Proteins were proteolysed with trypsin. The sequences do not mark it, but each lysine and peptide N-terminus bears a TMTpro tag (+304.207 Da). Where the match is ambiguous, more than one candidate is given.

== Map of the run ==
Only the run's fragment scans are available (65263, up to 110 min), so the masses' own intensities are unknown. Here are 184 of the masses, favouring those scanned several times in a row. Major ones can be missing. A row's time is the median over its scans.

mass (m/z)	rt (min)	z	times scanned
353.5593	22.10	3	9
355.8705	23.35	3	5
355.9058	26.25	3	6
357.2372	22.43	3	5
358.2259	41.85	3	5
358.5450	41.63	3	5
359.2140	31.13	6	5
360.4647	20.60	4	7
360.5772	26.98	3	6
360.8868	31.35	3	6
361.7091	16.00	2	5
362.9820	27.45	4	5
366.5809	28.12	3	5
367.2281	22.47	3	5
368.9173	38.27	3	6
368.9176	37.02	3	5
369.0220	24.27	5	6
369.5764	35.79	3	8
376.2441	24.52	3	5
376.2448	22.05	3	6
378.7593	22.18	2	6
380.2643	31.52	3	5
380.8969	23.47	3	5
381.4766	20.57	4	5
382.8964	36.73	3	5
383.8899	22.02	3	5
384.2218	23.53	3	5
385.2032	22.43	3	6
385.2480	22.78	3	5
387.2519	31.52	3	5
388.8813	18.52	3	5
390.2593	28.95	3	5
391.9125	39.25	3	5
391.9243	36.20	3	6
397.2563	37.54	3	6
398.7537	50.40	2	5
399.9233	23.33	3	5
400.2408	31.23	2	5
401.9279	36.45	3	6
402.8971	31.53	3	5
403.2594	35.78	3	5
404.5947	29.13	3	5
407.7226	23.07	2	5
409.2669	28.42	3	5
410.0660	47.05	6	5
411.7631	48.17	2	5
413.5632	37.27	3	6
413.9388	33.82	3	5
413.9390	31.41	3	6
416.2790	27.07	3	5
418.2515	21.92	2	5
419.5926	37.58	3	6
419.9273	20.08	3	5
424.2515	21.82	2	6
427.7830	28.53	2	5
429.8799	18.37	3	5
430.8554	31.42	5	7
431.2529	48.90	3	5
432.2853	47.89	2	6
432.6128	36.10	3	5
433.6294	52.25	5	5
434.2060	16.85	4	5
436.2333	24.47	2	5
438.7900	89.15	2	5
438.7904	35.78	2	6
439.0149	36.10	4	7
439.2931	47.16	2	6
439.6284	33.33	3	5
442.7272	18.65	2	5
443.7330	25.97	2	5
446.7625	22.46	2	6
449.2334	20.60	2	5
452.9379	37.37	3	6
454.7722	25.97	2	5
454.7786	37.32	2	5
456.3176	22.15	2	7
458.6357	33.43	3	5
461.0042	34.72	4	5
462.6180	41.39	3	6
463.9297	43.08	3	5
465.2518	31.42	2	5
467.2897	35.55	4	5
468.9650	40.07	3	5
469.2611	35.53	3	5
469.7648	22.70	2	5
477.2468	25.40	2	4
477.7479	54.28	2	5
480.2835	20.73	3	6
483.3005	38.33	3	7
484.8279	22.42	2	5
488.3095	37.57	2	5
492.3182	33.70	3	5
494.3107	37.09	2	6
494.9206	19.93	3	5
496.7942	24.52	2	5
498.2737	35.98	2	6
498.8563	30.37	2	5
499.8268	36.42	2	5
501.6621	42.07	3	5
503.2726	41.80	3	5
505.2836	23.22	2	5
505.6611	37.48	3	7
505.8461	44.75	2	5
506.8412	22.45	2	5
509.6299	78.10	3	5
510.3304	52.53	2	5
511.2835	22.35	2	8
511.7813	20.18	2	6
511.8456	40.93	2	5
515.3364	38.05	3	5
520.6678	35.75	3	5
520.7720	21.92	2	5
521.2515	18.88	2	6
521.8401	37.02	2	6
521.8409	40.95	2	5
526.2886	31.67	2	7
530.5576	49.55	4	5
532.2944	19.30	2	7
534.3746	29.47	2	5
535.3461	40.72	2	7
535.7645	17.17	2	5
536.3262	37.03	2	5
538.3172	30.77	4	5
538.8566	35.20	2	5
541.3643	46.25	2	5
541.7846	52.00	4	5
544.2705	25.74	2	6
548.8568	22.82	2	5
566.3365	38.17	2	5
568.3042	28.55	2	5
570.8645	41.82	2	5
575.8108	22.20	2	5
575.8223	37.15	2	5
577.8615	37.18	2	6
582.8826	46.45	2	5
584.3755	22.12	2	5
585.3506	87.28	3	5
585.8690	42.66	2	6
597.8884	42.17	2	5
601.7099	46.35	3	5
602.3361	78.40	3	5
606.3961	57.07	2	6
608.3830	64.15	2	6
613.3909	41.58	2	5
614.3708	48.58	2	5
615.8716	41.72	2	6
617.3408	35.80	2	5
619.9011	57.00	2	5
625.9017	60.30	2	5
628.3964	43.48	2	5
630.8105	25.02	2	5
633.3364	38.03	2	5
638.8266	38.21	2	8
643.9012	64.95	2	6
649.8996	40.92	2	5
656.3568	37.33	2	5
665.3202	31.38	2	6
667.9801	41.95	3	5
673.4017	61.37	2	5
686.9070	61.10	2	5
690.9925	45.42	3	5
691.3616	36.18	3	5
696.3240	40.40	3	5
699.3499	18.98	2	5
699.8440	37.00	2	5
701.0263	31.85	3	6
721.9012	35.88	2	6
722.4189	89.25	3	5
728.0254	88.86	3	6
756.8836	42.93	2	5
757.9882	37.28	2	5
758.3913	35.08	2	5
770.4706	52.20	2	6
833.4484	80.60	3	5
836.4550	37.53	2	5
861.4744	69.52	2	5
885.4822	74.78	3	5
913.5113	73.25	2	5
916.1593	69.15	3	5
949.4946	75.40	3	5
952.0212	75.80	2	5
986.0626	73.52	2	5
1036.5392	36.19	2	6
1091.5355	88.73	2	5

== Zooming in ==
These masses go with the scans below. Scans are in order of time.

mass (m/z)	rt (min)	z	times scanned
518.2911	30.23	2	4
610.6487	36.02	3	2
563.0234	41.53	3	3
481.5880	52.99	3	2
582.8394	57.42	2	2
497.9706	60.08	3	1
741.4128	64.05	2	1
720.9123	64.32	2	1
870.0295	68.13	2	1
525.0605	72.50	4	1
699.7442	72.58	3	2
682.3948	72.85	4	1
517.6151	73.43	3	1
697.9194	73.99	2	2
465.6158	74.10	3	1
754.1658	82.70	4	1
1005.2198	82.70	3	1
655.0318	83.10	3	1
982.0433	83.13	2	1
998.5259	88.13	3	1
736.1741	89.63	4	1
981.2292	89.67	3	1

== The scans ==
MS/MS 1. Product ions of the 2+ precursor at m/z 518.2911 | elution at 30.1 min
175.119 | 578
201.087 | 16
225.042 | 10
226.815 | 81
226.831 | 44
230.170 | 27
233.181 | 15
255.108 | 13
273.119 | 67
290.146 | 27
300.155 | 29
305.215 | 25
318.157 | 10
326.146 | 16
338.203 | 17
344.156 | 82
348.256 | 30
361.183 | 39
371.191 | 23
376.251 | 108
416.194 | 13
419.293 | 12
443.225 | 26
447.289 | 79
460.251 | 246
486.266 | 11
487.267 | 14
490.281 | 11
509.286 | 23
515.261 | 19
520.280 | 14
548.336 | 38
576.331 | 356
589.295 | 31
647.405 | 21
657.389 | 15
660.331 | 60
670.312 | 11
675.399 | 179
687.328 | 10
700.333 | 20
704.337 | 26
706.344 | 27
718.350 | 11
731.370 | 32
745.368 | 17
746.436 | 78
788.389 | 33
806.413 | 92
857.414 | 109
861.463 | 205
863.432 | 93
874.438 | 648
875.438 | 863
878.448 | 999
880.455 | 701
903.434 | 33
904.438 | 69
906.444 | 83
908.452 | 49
Plausible peptides: {"AAEVADR": "confident, 99%"}
Peak identities: y1 = 175.119, y2-NH3 = 273.119, y2 = 290.146, AEV internal = 300.155, intact tag = 305.215, y3-NH3 = 344.156, a1 = 348.256, y3 = 361.183, AEVA internal = 371.191, b1 = 376.251, a2 = 419.293, y4-NH3 = 443.225, b2 = 447.289, y4 = 460.251, precursor-H2O++ = 509.286, a3 = 548.336, b3 = 576.331, y5 = 589.295, a4 = 647.405, b4-H2O = 657.389, y6 = 660.331, b4 = 675.399, b5 = 746.436, b6 = 861.463

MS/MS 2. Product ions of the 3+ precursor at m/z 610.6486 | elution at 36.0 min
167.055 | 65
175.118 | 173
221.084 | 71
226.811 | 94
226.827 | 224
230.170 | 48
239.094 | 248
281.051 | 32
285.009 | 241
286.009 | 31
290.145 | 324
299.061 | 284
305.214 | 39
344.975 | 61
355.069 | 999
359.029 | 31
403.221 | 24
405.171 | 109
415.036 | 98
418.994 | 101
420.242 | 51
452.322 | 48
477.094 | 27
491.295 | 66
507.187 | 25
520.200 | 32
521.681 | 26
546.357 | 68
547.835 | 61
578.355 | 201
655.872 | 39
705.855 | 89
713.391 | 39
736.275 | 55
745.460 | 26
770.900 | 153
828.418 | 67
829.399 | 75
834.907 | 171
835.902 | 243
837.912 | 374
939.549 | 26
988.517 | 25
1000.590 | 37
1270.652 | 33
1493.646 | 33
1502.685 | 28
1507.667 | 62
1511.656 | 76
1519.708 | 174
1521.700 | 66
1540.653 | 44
Plausible peptides: {"DKEISEDDDR": "confident, 99%"}
Peak identities: y1 = 175.118, y2 = 290.145, intact tag = 305.214, y3 = 405.171, b1 = 420.242, b3++ = 491.295, y4 = 520.200, b4++ = 547.835, b6++ = 655.872, y9++ = 705.855, b7++ = 713.391, y6 = 736.275, b8++ = 770.900, b9++ = 828.418

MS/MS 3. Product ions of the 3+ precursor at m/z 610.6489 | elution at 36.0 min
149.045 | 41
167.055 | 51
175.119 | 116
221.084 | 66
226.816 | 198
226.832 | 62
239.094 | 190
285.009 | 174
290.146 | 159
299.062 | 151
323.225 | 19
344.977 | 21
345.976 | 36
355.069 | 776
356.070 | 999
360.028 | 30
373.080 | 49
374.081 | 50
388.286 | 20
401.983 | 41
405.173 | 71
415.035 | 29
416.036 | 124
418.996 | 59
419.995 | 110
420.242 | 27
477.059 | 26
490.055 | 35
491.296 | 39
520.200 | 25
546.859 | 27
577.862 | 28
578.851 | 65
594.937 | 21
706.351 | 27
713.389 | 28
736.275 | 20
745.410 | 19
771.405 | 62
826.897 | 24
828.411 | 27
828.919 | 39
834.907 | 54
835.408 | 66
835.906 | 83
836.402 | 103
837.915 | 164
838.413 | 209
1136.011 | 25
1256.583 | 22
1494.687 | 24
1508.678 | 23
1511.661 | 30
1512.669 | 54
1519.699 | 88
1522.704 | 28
The same precursor as scan 2 and at about the same time. The peaks in common include scan 2's b3++, b7++, b9++, y1, y2, y3, y4 and y6.
Plausible peptides: {"DKEISEDDDR": "probable, 90%"}
Peak identities: y1 = 175.119, y2 = 290.146, y3 = 405.173, b1 = 420.242, b3++ = 491.296, y4 = 520.200, b7++ = 713.389, y6 = 736.275, b9++ = 828.411, b9++ isotope = 828.919

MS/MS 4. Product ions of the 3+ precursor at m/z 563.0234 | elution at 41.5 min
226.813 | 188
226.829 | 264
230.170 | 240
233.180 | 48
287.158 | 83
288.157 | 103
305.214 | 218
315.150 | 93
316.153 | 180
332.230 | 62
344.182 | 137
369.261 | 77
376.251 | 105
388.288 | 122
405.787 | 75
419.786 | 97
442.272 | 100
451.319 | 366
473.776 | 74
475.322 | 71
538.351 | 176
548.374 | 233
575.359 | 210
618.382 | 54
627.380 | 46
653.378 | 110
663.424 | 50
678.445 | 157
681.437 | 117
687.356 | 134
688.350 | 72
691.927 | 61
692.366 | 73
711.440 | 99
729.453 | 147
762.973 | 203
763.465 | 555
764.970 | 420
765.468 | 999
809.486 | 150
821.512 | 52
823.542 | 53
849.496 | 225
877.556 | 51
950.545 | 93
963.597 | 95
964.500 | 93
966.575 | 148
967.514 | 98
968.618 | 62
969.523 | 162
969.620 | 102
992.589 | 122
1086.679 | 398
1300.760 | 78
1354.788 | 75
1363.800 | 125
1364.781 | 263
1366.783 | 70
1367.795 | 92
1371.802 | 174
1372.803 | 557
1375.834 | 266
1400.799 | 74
Plausible peptides: {"KTPVDSK": "probable, 90%"}
Peak identities: intact tag = 305.214, b1++ = 369.261, b2++ = 419.786, y1 = 451.319, y2 = 538.351, b5++ = 575.359, y3 = 653.378, y5 = 849.496, y6 = 950.545

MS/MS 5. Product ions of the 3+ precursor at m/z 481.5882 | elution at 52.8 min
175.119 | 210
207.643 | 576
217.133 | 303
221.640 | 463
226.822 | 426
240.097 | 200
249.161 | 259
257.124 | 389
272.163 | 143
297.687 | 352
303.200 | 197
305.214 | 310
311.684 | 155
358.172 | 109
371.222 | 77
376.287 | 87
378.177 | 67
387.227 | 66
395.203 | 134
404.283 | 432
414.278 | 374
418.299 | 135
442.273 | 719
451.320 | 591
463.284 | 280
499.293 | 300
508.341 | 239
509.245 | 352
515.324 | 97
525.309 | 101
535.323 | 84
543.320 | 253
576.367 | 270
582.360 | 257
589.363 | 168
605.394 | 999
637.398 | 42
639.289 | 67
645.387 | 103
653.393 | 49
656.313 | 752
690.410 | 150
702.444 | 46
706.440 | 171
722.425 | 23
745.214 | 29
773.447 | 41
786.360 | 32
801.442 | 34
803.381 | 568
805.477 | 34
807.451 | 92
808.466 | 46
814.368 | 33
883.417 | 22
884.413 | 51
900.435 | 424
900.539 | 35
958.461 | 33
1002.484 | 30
Plausible peptides: {"HTPFFNGYR": "confident, 99%"}
Peak identities: y1 = 175.119, b1++ = 221.640, b2++ = 272.163, intact tag = 305.214, b3-H2O++ = 311.684, y3-NH3 = 378.177, y3 = 395.203, a1 = 414.278, b1 = 442.273, y4 = 509.245, a2 = 515.324, b2-H2O = 525.309, b2 = 543.320, y5-NH3 = 639.289, y5 = 656.313, y6-NH3 = 786.360, y6 = 803.381, y7 = 900.435

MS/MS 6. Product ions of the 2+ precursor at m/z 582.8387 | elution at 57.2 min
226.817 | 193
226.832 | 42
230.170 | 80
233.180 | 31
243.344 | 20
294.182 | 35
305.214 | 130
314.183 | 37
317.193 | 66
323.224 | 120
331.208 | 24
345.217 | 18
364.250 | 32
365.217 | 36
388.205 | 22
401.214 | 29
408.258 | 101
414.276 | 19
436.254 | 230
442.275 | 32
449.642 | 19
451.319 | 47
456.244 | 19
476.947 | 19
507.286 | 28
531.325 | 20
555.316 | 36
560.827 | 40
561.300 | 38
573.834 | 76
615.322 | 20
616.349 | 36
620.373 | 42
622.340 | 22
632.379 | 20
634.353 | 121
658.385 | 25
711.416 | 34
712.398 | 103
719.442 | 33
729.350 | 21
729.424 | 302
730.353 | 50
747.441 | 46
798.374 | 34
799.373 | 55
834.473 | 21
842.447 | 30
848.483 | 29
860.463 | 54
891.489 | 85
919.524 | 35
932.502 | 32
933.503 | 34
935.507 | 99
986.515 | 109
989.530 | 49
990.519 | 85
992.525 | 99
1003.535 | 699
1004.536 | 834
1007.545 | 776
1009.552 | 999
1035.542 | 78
Plausible peptides: {"MPTISGVR": "confident, 99%"}
Peak identities: intact tag = 305.214, y3-NH3 = 314.183, y3 = 331.208, y7++ = 365.217, y4-NH3 = 401.214, a1 = 408.258, b1 = 436.254, y5 = 531.325, precursor-H2O++ = 573.834, b3-H2O = 616.349, y6 = 632.379, b3 = 634.353, y7-H2O = 711.416, y7-NH3 = 712.398, a4 = 719.442, y7 = 729.424, b4 = 747.441, b5 = 834.473, b6 = 891.489

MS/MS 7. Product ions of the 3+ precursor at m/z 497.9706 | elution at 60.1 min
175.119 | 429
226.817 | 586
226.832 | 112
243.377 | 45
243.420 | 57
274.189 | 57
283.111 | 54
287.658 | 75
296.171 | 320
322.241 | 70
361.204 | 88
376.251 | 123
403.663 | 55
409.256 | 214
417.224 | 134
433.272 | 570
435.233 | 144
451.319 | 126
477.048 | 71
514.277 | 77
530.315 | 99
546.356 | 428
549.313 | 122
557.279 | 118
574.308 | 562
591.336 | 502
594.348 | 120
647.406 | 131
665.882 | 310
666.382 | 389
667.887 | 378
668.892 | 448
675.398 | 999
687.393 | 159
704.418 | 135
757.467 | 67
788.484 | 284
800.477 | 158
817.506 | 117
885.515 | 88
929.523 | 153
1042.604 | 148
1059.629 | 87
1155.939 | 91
Plausible peptides: {"QIEILPYRR": "confident, 99%"}
Peak identities: y1 = 175.119, y4-NH3++ = 287.658, y4++ = 296.171, y6++ = 409.256, PYR internal = 417.224, b1 = 433.272, y8++ = 530.315, b2 = 546.356, y4-NH3 = 574.308, y4 = 591.336, a3 = 647.406, b3 = 675.398, y5-NH3 = 687.393, y5 = 704.418, b4 = 788.484, y6-NH3 = 800.477, y6 = 817.506, y7-NH3 = 929.523, y8-NH3 = 1042.604, y8 = 1059.629

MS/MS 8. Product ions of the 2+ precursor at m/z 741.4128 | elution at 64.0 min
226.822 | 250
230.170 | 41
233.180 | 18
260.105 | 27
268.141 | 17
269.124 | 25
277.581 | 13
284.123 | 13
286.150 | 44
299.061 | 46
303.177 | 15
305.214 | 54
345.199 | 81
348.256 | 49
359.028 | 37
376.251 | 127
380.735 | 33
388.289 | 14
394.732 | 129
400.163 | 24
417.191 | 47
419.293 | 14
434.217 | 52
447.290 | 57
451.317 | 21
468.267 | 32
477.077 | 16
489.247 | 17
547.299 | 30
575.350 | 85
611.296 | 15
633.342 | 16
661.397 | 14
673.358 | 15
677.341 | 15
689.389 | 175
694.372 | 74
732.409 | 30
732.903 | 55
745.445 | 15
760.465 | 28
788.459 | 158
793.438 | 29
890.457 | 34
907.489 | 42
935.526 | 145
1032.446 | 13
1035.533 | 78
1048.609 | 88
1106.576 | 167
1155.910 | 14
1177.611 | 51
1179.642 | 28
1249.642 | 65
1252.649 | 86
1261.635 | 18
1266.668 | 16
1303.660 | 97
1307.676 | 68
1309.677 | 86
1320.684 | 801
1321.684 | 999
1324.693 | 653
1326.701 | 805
Plausible peptides: {"AAQNVFLMQR": "confident, 99%"}
Peak identities: y2-NH3 = 286.150, y2 = 303.177, intact tag = 305.214, a1 = 348.256, b1 = 376.251, y3-NH3 = 417.191, a2 = 419.293, y3 = 434.217, b2 = 447.290, QNVF internal = 489.247, y4 = 547.299, b3 = 575.350, a4 = 661.397, y5-NH3 = 677.341, b4 = 689.389, y5 = 694.372, precursor-H2O++ = 732.409, precursor-NH3++ = 732.903, a5 = 760.465, b5 = 788.459, y6 = 793.438, y7-NH3 = 890.457, y7 = 907.489, b6 = 935.526, y8 = 1035.533, b7 = 1048.609, y9 = 1106.576, b8 = 1179.642

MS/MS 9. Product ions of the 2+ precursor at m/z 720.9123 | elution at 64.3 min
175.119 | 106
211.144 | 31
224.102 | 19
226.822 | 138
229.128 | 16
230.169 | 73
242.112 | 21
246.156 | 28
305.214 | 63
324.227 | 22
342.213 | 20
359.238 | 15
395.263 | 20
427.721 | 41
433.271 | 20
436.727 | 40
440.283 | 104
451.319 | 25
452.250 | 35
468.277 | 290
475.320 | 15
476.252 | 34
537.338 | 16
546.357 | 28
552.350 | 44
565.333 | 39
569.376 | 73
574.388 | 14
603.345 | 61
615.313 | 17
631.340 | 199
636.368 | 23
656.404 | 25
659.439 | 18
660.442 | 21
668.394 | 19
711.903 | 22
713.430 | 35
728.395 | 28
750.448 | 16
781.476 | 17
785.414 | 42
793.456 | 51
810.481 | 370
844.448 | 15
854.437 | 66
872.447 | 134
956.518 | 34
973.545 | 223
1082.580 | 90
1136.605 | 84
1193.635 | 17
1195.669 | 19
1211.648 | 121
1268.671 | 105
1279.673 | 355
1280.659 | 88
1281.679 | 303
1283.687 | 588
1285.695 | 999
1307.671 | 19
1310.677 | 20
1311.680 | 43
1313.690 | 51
Plausible peptides: {"YYPGSPLIAR": "confident, 99%"}
Peak identities: y1 = 175.119, PGS-H2O internal = 224.102, y2-NH3 = 229.128, PGS internal = 242.112, y2 = 246.156, intact tag = 305.214, PLI internal = 324.227, y3-NH3 = 342.213, y3 = 359.238, PLIA internal = 395.263, a1 = 440.283, PGSPL internal = 452.250, b1 = 468.277, y5-NH3 = 552.350, PGSPLI internal = 565.333, y5 = 569.376, a2 = 603.345, b2 = 631.340, y6 = 656.404, precursor-H2O++ = 711.903, y7 = 713.430, b3 = 728.395, b4 = 785.414, y8-NH3 = 793.456, y8 = 810.481, a5 = 844.448, b5-H2O = 854.437, b5 = 872.447, y9-NH3 = 956.518, y9 = 973.545, b7 = 1082.580, b8 = 1195.669

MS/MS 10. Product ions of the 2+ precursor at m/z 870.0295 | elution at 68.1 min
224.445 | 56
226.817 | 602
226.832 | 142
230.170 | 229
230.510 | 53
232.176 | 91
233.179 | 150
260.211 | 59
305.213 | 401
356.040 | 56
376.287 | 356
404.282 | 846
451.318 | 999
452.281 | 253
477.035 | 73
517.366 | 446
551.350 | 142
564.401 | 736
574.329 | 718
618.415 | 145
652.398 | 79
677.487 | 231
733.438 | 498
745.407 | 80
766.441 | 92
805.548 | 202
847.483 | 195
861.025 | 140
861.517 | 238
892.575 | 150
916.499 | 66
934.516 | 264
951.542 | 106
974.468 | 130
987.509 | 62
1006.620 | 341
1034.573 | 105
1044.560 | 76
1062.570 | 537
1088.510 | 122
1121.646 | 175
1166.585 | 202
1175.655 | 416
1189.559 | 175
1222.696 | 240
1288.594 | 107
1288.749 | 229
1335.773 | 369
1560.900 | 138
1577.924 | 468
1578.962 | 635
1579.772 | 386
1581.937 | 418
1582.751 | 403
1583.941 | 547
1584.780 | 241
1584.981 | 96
Plausible peptides: {"VLTDNSQILK": "confident, 99%"}
Peak identities: intact tag = 305.213, a1 = 376.287, b1 = 404.282, y1 = 451.318, b2 = 517.366, y2 = 564.401, b3 = 618.415, y3 = 677.487, b4 = 733.438, y4 = 805.548, b5 = 847.483, precursor-H2O++ = 861.025, precursor-NH3++ = 861.517, y5 = 892.575, b6-H2O = 916.499, b6 = 934.516, y6 = 1006.620, a7 = 1034.573, b7-H2O = 1044.560, b7 = 1062.570, y7 = 1121.646, b8 = 1175.655, y8 = 1222.696, b9 = 1288.749, y9 = 1335.773
Probably mixed in: FVTGGPMGDAGLTGR, charge 2, m/z 870.46; its peaks: b2 = 551.350, y6 = 574.329, b3 = 652.398, b5 = 766.441, y10 = 974.468, y12 = 1088.510, b9 = 1166.585, y13 = 1189.559

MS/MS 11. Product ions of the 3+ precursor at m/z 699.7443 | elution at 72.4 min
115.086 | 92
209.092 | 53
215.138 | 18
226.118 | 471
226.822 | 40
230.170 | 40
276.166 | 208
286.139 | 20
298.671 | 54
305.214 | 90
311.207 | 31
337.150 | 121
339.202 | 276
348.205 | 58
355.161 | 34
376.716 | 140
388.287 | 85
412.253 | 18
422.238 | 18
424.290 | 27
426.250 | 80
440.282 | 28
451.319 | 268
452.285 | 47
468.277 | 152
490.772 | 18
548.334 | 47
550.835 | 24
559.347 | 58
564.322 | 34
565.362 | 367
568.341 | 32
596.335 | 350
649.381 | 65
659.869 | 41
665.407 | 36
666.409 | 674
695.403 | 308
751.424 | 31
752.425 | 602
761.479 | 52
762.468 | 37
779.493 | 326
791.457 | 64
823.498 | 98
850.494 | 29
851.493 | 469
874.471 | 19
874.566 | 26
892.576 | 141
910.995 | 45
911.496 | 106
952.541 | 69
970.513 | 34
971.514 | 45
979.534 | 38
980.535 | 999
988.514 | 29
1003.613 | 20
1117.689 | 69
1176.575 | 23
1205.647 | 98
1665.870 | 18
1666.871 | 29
Plausible peptides: {"YQVGVEPQLLTNK": "confident, 99%"}
Peak identities: LT internal = 215.138, PQ internal = 226.118, GVE internal = 286.139, intact tag = 305.214, EPQ-H2O internal = 337.150, PQL internal = 339.202, EPQ internal = 355.161, a1 = 440.282, y1 = 451.319, PQLL internal = 452.285, b1 = 468.277, y2-NH3 = 548.334, y7-NH3++ = 550.835, y7++ = 559.347, y2 = 565.362, a2 = 568.341, b2 = 596.335, y3-NH3 = 649.381, y3 = 666.409, b3 = 695.403, b4 = 752.425, y4-H2O = 761.479, y4-NH3 = 762.468, y4 = 779.493, a5 = 823.498, b5 = 851.493, y5-H2O = 874.566, y5 = 892.576, a6 = 952.541, b6 = 980.535, y6-NH3 = 1003.613, y7 = 1117.689, b8 = 1205.647

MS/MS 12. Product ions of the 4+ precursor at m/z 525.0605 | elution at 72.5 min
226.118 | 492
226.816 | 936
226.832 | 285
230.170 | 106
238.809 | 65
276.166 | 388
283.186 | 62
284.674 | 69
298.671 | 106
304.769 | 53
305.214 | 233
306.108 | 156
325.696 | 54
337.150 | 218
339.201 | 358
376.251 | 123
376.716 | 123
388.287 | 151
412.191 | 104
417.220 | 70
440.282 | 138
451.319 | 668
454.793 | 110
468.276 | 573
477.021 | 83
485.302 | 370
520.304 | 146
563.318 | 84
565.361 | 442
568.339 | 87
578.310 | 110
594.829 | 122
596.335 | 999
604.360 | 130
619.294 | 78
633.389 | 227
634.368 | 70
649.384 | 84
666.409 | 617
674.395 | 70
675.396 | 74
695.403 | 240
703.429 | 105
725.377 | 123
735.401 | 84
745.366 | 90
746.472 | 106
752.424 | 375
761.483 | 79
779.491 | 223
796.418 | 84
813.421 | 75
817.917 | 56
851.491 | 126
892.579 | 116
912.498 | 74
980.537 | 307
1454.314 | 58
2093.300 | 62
The same neutral mass as scan 11, in a different charge state and at about the same time. Recurring here: scan 11's b4, b5, b6, y1, y2, y3, y4 and y5.
Plausible peptides: {"YQVGVEPQLLTNK": "confident, 99%"}
Peak identities: PQ internal = 226.118, y2++ = 283.186, intact tag = 305.214, PQL internal = 339.201, a1 = 440.282, y1 = 451.319, b1 = 468.276, y2 = 565.361, a2 = 568.339, b2 = 596.335, y3-NH3 = 649.384, y3 = 666.409, b3 = 695.403, b4-NH3 = 735.401, b4 = 752.424, y4-H2O = 761.483, y4 = 779.491, b5 = 851.491, y5 = 892.579, b6 = 980.537

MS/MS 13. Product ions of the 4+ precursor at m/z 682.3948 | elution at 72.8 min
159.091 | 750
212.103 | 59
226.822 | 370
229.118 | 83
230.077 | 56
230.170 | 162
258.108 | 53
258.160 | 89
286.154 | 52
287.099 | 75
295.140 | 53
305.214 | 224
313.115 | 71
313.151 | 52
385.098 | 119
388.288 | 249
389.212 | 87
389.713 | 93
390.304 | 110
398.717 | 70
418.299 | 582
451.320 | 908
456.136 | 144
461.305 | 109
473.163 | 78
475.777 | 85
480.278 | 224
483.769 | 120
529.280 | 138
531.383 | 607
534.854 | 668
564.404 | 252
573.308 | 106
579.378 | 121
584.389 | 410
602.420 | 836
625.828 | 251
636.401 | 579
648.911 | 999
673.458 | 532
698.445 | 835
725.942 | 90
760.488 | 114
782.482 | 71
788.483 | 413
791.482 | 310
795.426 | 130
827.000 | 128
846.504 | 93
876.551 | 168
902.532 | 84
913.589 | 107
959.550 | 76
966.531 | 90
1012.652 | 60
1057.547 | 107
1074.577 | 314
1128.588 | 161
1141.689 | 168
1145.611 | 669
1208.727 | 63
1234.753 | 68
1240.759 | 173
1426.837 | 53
Plausible peptides: {"IIAADNGDAWVEVKGQK": "confident, 99%"}
Peak identities: W immonium = 159.091, VE internal = 229.118, DN internal = 230.077, AAD internal = 258.108, WV-CO internal = 258.160, WV internal = 286.154, DNG internal = 287.099, intact tag = 305.214, a1 = 390.304, b1 = 418.299, y1 = 451.320, b2 = 531.383, y4++ = 534.854, y2 = 579.378, y5++ = 584.389, b3 = 602.420, y3 = 636.401, y6++ = 648.911, b4 = 673.458, y7++ = 698.445, a5 = 760.488, y8-H2O++ = 782.482, b5 = 788.483, y8++ = 791.482, y9++ = 827.000, b6 = 902.532, b7 = 959.550, b8-NH3 = 1057.547, b8 = 1074.577, b9-NH3 = 1128.588, b9 = 1145.611

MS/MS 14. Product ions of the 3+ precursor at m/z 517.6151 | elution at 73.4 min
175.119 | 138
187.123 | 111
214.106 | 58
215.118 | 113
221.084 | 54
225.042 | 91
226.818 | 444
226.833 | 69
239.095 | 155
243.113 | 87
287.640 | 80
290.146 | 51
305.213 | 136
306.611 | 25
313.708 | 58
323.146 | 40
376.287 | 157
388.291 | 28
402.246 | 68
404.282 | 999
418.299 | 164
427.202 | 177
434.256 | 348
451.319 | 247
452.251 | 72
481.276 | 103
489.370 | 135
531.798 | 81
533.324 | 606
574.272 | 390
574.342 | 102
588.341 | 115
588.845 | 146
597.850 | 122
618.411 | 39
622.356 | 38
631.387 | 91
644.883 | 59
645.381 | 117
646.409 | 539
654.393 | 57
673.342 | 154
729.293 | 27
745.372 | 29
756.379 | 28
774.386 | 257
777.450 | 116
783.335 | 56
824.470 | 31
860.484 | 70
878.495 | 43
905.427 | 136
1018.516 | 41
Plausible peptides: {"EVLMTVFHDR": "confident, 99%"}
Peak identities: y1 = 175.119, y3++ = 214.106, y4++ = 287.640, y2 = 290.146, intact tag = 305.213, y3 = 427.202, b1 = 434.256, b2 = 533.324, y4 = 574.272, a3 = 618.411, b3 = 646.409, y5 = 673.342, y6-H2O = 756.379, y6 = 774.386, b4 = 777.450, b5-H2O = 860.484, b5 = 878.495, y7 = 905.427, y8 = 1018.516

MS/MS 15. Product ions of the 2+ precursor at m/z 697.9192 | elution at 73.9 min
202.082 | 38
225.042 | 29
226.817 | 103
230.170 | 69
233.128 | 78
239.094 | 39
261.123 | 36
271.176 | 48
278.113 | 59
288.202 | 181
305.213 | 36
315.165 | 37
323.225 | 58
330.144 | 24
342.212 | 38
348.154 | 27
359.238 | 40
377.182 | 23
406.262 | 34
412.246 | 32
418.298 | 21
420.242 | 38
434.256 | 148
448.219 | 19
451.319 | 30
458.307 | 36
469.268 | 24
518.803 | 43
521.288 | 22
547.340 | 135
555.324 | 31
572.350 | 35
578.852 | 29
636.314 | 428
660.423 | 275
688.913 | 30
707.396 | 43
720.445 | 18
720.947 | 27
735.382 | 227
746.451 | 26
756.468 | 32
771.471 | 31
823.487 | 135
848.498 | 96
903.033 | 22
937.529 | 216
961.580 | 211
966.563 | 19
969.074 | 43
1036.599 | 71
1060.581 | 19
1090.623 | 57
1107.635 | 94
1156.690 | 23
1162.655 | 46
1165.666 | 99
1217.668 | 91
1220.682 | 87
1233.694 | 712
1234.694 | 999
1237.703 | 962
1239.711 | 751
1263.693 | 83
Plausible peptides: {"ELLYNVAIR": "confident, 99%"}
Peak identities: y2-NH3 = 271.176, y2 = 288.202, intact tag = 305.213, y3-NH3 = 342.212, y3 = 359.238, YNV internal = 377.182, a1 = 406.262, b1 = 434.256, YNVA internal = 448.219, y4 = 458.307, b2 = 547.340, y5-NH3 = 555.324, y5 = 572.350, b3 = 660.423, precursor-H2O++ = 688.913, b4 = 823.487, y7 = 848.498, b5 = 937.529, y8 = 961.580, b6 = 1036.599, b7 = 1107.635

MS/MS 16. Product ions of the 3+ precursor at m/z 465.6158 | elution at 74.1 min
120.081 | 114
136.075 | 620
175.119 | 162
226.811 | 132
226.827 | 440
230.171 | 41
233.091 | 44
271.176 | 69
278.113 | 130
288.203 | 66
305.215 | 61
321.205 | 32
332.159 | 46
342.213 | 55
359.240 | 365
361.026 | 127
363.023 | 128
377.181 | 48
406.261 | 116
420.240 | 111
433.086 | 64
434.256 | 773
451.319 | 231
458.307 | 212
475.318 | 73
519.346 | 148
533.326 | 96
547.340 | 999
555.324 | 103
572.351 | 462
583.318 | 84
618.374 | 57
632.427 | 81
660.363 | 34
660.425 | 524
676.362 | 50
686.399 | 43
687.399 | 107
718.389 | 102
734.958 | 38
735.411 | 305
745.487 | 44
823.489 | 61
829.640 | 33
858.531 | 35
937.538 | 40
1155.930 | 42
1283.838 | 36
Same neutral mass as scan 15, at another charge and at about the same time. Recurring here: that scan's b2, b3, b4, b5, y2, y3, y4 and y5.
Plausible peptides: {"ELLYNVAIR": "confident, 99%"}
Peak identities: Y immonium = 136.075, y1 = 175.119, y2-NH3 = 271.176, YN internal = 278.113, y2 = 288.203, intact tag = 305.215, y3-NH3 = 342.213, y3 = 359.240, YNV internal = 377.181, a1 = 406.261, b1 = 434.256, y4 = 458.307, a2 = 519.346, b2 = 547.340, y5-NH3 = 555.324, y5 = 572.351, a3 = 632.427, b3 = 660.425, y6-NH3 = 718.389, y6 = 735.411, b4 = 823.489, b5 = 937.538

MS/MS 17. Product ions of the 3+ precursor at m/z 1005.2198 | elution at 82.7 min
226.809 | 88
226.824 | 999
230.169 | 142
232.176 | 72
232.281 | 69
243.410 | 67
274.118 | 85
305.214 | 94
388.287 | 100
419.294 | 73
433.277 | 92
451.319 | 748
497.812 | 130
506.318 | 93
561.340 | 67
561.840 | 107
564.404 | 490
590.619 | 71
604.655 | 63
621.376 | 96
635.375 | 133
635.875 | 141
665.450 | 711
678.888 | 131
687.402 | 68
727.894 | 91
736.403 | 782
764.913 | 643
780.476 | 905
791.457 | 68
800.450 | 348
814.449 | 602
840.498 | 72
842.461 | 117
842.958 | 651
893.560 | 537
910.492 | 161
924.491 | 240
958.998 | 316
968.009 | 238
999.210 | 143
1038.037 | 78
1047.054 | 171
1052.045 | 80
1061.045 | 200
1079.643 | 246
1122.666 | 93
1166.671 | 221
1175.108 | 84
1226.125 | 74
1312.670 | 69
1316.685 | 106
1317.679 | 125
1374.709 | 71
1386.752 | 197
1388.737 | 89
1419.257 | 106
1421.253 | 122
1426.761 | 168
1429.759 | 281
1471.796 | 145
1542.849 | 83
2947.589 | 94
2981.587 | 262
Plausible peptides: {"QKEQFSDGVGYSWIDTLK": "confident, 99%"}
Peak identities: SW internal = 274.118, intact tag = 305.214, b1 = 433.277, y1 = 451.319, b3++ = 497.812, b4++ = 561.840, y2 = 564.404, b5++ = 635.375, b5++ isotope = 635.875, y3 = 665.450, b6++ = 678.888, b7-NH3++ = 727.894, b7++ = 736.403, b8++ = 764.913, y4 = 780.476, b9++ = 814.449, b10++ = 842.958, y5 = 893.560, b11++ = 924.491, b12-H2O++ = 958.998, b12++ = 968.009, precursor-H2O+++ = 999.210, b13-H2O++ = 1052.045, b13++ = 1061.045, y6 = 1079.643, b4 = 1122.666, y7 = 1166.671, b15++ = 1175.108, y9 = 1386.752, b7 = 1471.796, y11 = 1542.849

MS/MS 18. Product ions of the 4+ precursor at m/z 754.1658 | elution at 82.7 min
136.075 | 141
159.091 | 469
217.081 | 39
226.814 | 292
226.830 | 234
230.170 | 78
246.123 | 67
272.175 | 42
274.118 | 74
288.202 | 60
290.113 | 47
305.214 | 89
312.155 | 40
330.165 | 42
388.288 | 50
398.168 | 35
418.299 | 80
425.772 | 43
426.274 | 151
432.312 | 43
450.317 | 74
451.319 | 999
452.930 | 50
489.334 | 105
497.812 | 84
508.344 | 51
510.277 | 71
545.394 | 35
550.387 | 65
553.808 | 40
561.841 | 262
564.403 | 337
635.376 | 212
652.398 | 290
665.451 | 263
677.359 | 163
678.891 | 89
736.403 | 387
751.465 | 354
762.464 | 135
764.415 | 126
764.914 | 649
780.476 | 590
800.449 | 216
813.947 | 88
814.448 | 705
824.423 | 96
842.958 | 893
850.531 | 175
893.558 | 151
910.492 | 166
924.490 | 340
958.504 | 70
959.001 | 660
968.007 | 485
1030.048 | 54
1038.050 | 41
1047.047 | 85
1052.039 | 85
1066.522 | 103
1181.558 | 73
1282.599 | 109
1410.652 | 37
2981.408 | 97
The same neutral mass as scan 17, at another charge and at about the same time. The peaks in common include scan 17's b10++, b11++, b12++, y1, y2, y3, y4 and y5.
Plausible peptides: {"QKEQFSDGVGYSWIDTLK": "confident, 99%"}
Peak identities: Y immonium = 136.075, W immonium = 159.091, DT internal = 217.081, SW-CO internal = 246.123, SW internal = 274.118, intact tag = 305.214, IDT-H2O internal = 312.155, IDT internal = 330.165, y1 = 451.319, b3++ = 497.812, b4++ = 561.841, y2 = 564.403, b5++ = 635.376, y3 = 665.451, b6++ = 678.891, b7++ = 736.403, y4-H2O = 762.464, b8++ = 764.914, y4 = 780.476, b9++ = 814.448, b10++ = 842.958, y5 = 893.558, b11++ = 924.490, b12-H2O++ = 959.001, b12++ = 968.007, b13-H2O++ = 1052.039, y16-NH3++ = 1066.522

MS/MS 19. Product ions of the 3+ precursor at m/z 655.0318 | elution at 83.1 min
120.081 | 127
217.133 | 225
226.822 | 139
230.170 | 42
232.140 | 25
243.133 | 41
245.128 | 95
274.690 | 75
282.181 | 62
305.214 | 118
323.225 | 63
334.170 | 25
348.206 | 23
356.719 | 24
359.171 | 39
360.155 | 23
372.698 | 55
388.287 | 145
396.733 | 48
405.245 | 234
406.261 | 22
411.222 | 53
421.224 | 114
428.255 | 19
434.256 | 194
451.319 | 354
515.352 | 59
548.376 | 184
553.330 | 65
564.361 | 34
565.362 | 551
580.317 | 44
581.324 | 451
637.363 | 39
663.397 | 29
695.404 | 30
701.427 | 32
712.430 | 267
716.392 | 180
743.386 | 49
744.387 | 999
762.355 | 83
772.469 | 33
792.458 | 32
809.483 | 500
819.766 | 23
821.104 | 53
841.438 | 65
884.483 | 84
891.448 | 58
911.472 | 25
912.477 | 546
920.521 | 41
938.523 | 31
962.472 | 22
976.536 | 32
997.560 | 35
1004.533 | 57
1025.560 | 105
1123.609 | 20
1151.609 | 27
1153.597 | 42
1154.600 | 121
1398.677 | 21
Plausible peptides: {"EFYPALEPFNK": "confident, 99%"}
Peak identities: F immonium = 120.081, PF-CO internal = 217.133, LE internal = 243.133, PF internal = 245.128, PAL internal = 282.181, intact tag = 305.214, y3-NH3++ = 348.206, y3++ = 356.719, PFN internal = 359.171, y4-NH3++ = 396.733, y4++ = 405.245, a1 = 406.261, PALE internal = 411.222, b1 = 434.256, y1 = 451.319, a2 = 553.330, y2 = 565.362, b2 = 581.324, y3-NH3 = 695.404, y3 = 712.430, a3 = 716.392, b3 = 744.387, y4-NH3 = 792.458, y4 = 809.483, b4 = 841.438, a5 = 884.483, b5 = 912.477, y5-H2O = 920.521, y5 = 938.523, a6 = 997.560, b6 = 1025.560, b7 = 1154.600

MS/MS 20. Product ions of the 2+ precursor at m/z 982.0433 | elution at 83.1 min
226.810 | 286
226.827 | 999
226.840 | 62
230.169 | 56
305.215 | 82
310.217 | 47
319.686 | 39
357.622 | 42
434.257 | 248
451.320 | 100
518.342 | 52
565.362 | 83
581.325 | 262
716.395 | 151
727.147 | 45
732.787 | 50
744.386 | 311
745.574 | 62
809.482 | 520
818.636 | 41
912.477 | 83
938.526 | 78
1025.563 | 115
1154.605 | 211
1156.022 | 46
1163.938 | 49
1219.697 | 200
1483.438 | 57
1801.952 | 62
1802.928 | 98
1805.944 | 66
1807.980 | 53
The same neutral mass as scan 19, at another charge and at about the same time. The peaks in common include that scan's b3, b5, b6, b7, y1, y2, y4 and y5.
Plausible peptides: {"EFYPALEPFNK": "confident, 99%"}
Peak identities: intact tag = 305.215, b1 = 434.257, y1 = 451.320, y2 = 565.362, b2 = 581.325, a3 = 716.395, b3 = 744.386, y4 = 809.482, b5 = 912.477, y5 = 938.526, b6 = 1025.563, b7 = 1154.605, y8 = 1219.697

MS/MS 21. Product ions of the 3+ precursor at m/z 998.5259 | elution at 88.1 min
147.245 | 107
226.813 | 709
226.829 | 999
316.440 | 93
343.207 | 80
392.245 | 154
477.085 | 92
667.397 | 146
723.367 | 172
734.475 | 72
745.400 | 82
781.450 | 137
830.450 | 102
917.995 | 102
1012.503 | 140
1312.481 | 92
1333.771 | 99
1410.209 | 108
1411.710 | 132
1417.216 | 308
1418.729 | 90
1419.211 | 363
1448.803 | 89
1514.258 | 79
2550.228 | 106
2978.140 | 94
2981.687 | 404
Plausible peptides: {"SMEAFAAFASDLDKASQQQLAR": "probable, 90%"}
Peak identities: b1 = 392.245, y9++ = 667.397, b4 = 723.367, y11++ = 781.450, y7 = 830.450, y14++ = 917.995, b7 = 1012.503, y9 = 1333.771, b21++ = 1410.209, y10 = 1448.803

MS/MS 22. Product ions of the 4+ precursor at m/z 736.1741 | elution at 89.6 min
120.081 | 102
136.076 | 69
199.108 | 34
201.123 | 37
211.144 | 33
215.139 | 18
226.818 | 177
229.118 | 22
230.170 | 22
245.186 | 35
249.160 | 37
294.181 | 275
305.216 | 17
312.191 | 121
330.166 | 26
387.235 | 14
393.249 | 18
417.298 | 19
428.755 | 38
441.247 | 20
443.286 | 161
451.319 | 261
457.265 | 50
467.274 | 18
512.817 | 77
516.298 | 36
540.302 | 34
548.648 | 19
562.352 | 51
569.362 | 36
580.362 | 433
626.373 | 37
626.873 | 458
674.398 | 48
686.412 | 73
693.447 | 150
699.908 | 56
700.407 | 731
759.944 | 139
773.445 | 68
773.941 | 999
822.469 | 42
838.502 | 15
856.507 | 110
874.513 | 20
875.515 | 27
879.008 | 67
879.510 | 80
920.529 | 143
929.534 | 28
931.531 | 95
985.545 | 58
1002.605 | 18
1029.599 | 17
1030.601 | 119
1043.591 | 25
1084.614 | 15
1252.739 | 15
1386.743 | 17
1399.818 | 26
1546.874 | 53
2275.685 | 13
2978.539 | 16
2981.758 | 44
Plausible peptides: {"KASELDFFPLTVEYIEK": "confident, 99%"}
Peak identities: F immonium = 120.081, Y immonium = 136.076, TV internal = 201.123, PL internal = 211.144, LT internal = 215.139, LD internal = 229.118, PLT-H2O internal = 294.181, intact tag = 305.216, PLT internal = 312.191, SEL internal = 330.166, y4++ = 428.755, y1 = 451.319, b4++ = 512.817, PLTVE internal = 540.302, y2-H2O = 562.352, b5++ = 569.362, y2 = 580.362, b6++ = 626.873, y3 = 693.447, b7++ = 700.407, b8++ = 773.941, b9++ = 822.469, y4-H2O = 838.502, y4 = 856.507, b10++ = 879.008, b10++ isotope = 879.510, b11-H2O++ = 920.529, b11++ = 929.534, y5 = 985.545, b13++ = 1043.591, y6 = 1084.614, b6 = 1252.739, b7 = 1399.818, b8 = 1546.874

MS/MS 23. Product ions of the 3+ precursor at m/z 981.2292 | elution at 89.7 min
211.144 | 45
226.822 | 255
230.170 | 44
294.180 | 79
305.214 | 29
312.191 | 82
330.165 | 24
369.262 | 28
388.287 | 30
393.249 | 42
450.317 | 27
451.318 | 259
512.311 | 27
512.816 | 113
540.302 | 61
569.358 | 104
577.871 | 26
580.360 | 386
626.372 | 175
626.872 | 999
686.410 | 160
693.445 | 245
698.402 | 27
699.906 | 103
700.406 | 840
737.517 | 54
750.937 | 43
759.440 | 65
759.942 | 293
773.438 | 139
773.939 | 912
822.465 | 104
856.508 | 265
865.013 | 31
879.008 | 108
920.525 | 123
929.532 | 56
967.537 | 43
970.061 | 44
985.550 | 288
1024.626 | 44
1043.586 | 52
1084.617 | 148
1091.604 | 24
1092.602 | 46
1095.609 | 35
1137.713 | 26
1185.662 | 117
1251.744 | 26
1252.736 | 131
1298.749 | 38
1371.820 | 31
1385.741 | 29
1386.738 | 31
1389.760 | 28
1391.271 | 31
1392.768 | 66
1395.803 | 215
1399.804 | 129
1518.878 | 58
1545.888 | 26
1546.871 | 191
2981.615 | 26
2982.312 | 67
The same neutral mass as scan 22, in a different charge state and at about the same time. The peaks in common include scan 22's b11++, b13++, y1, y2, y3, y4, y5 and y6.
Plausible peptides: {"KASELDFFPLTVEYIEK": "confident, 99%"}
Peak identities: PL internal = 211.144, PLT-H2O internal = 294.180, intact tag = 305.214, PLT internal = 312.191, SEL internal = 330.165, b1++ = 369.262, y1 = 451.318, b4++ = 512.816, PLTVE internal = 540.302, b5++ = 569.358, y2 = 580.360, b6++ = 626.872, y3 = 693.445, y9++ = 698.402, b7++ = 700.406, b1 = 737.517, b8++ = 773.939, b9++ = 822.465, y4 = 856.508, b10++ = 879.008, b11-H2O++ = 920.525, b11++ = 929.532, y5-H2O = 967.537, b12-H2O++ = 970.061, y5 = 985.550, b4 = 1024.626, b13++ = 1043.586, y6 = 1084.617, b5 = 1137.713, y7 = 1185.662, b6 = 1252.736, y8 = 1298.749, y9 = 1395.803, b7 = 1399.804, a8 = 1518.878, b8 = 1546.871

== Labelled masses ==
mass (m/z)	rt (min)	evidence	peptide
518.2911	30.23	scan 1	AAEVADR
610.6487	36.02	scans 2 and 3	DKEISEDDDR
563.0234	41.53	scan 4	KTPVDSK
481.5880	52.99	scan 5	HTPFFNGYR
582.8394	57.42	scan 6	MPTISGVR
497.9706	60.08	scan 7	QIEILPYRR
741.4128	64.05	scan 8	AAQNVFLMQR
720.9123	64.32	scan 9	YYPGSPLIAR
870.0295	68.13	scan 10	VLTDNSQILK
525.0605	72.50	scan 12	YQVGVEPQLLTNK
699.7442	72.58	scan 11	YQVGVEPQLLTNK
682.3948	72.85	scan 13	IIAADNGDAWVEVKGQK
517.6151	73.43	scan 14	EVLMTVFHDR
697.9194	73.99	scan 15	ELLYNVAIR
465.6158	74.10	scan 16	ELLYNVAIR
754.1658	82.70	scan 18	QKEQFSDGVGYSWIDTLK
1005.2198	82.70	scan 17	QKEQFSDGVGYSWIDTLK
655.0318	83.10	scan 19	EFYPALEPFNK
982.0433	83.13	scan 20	EFYPALEPFNK
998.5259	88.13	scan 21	SMEAFAAFASDLDKASQQQLAR
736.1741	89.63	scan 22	KASELDFFPLTVEYIEK
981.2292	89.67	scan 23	KASELDFFPLTVEYIEK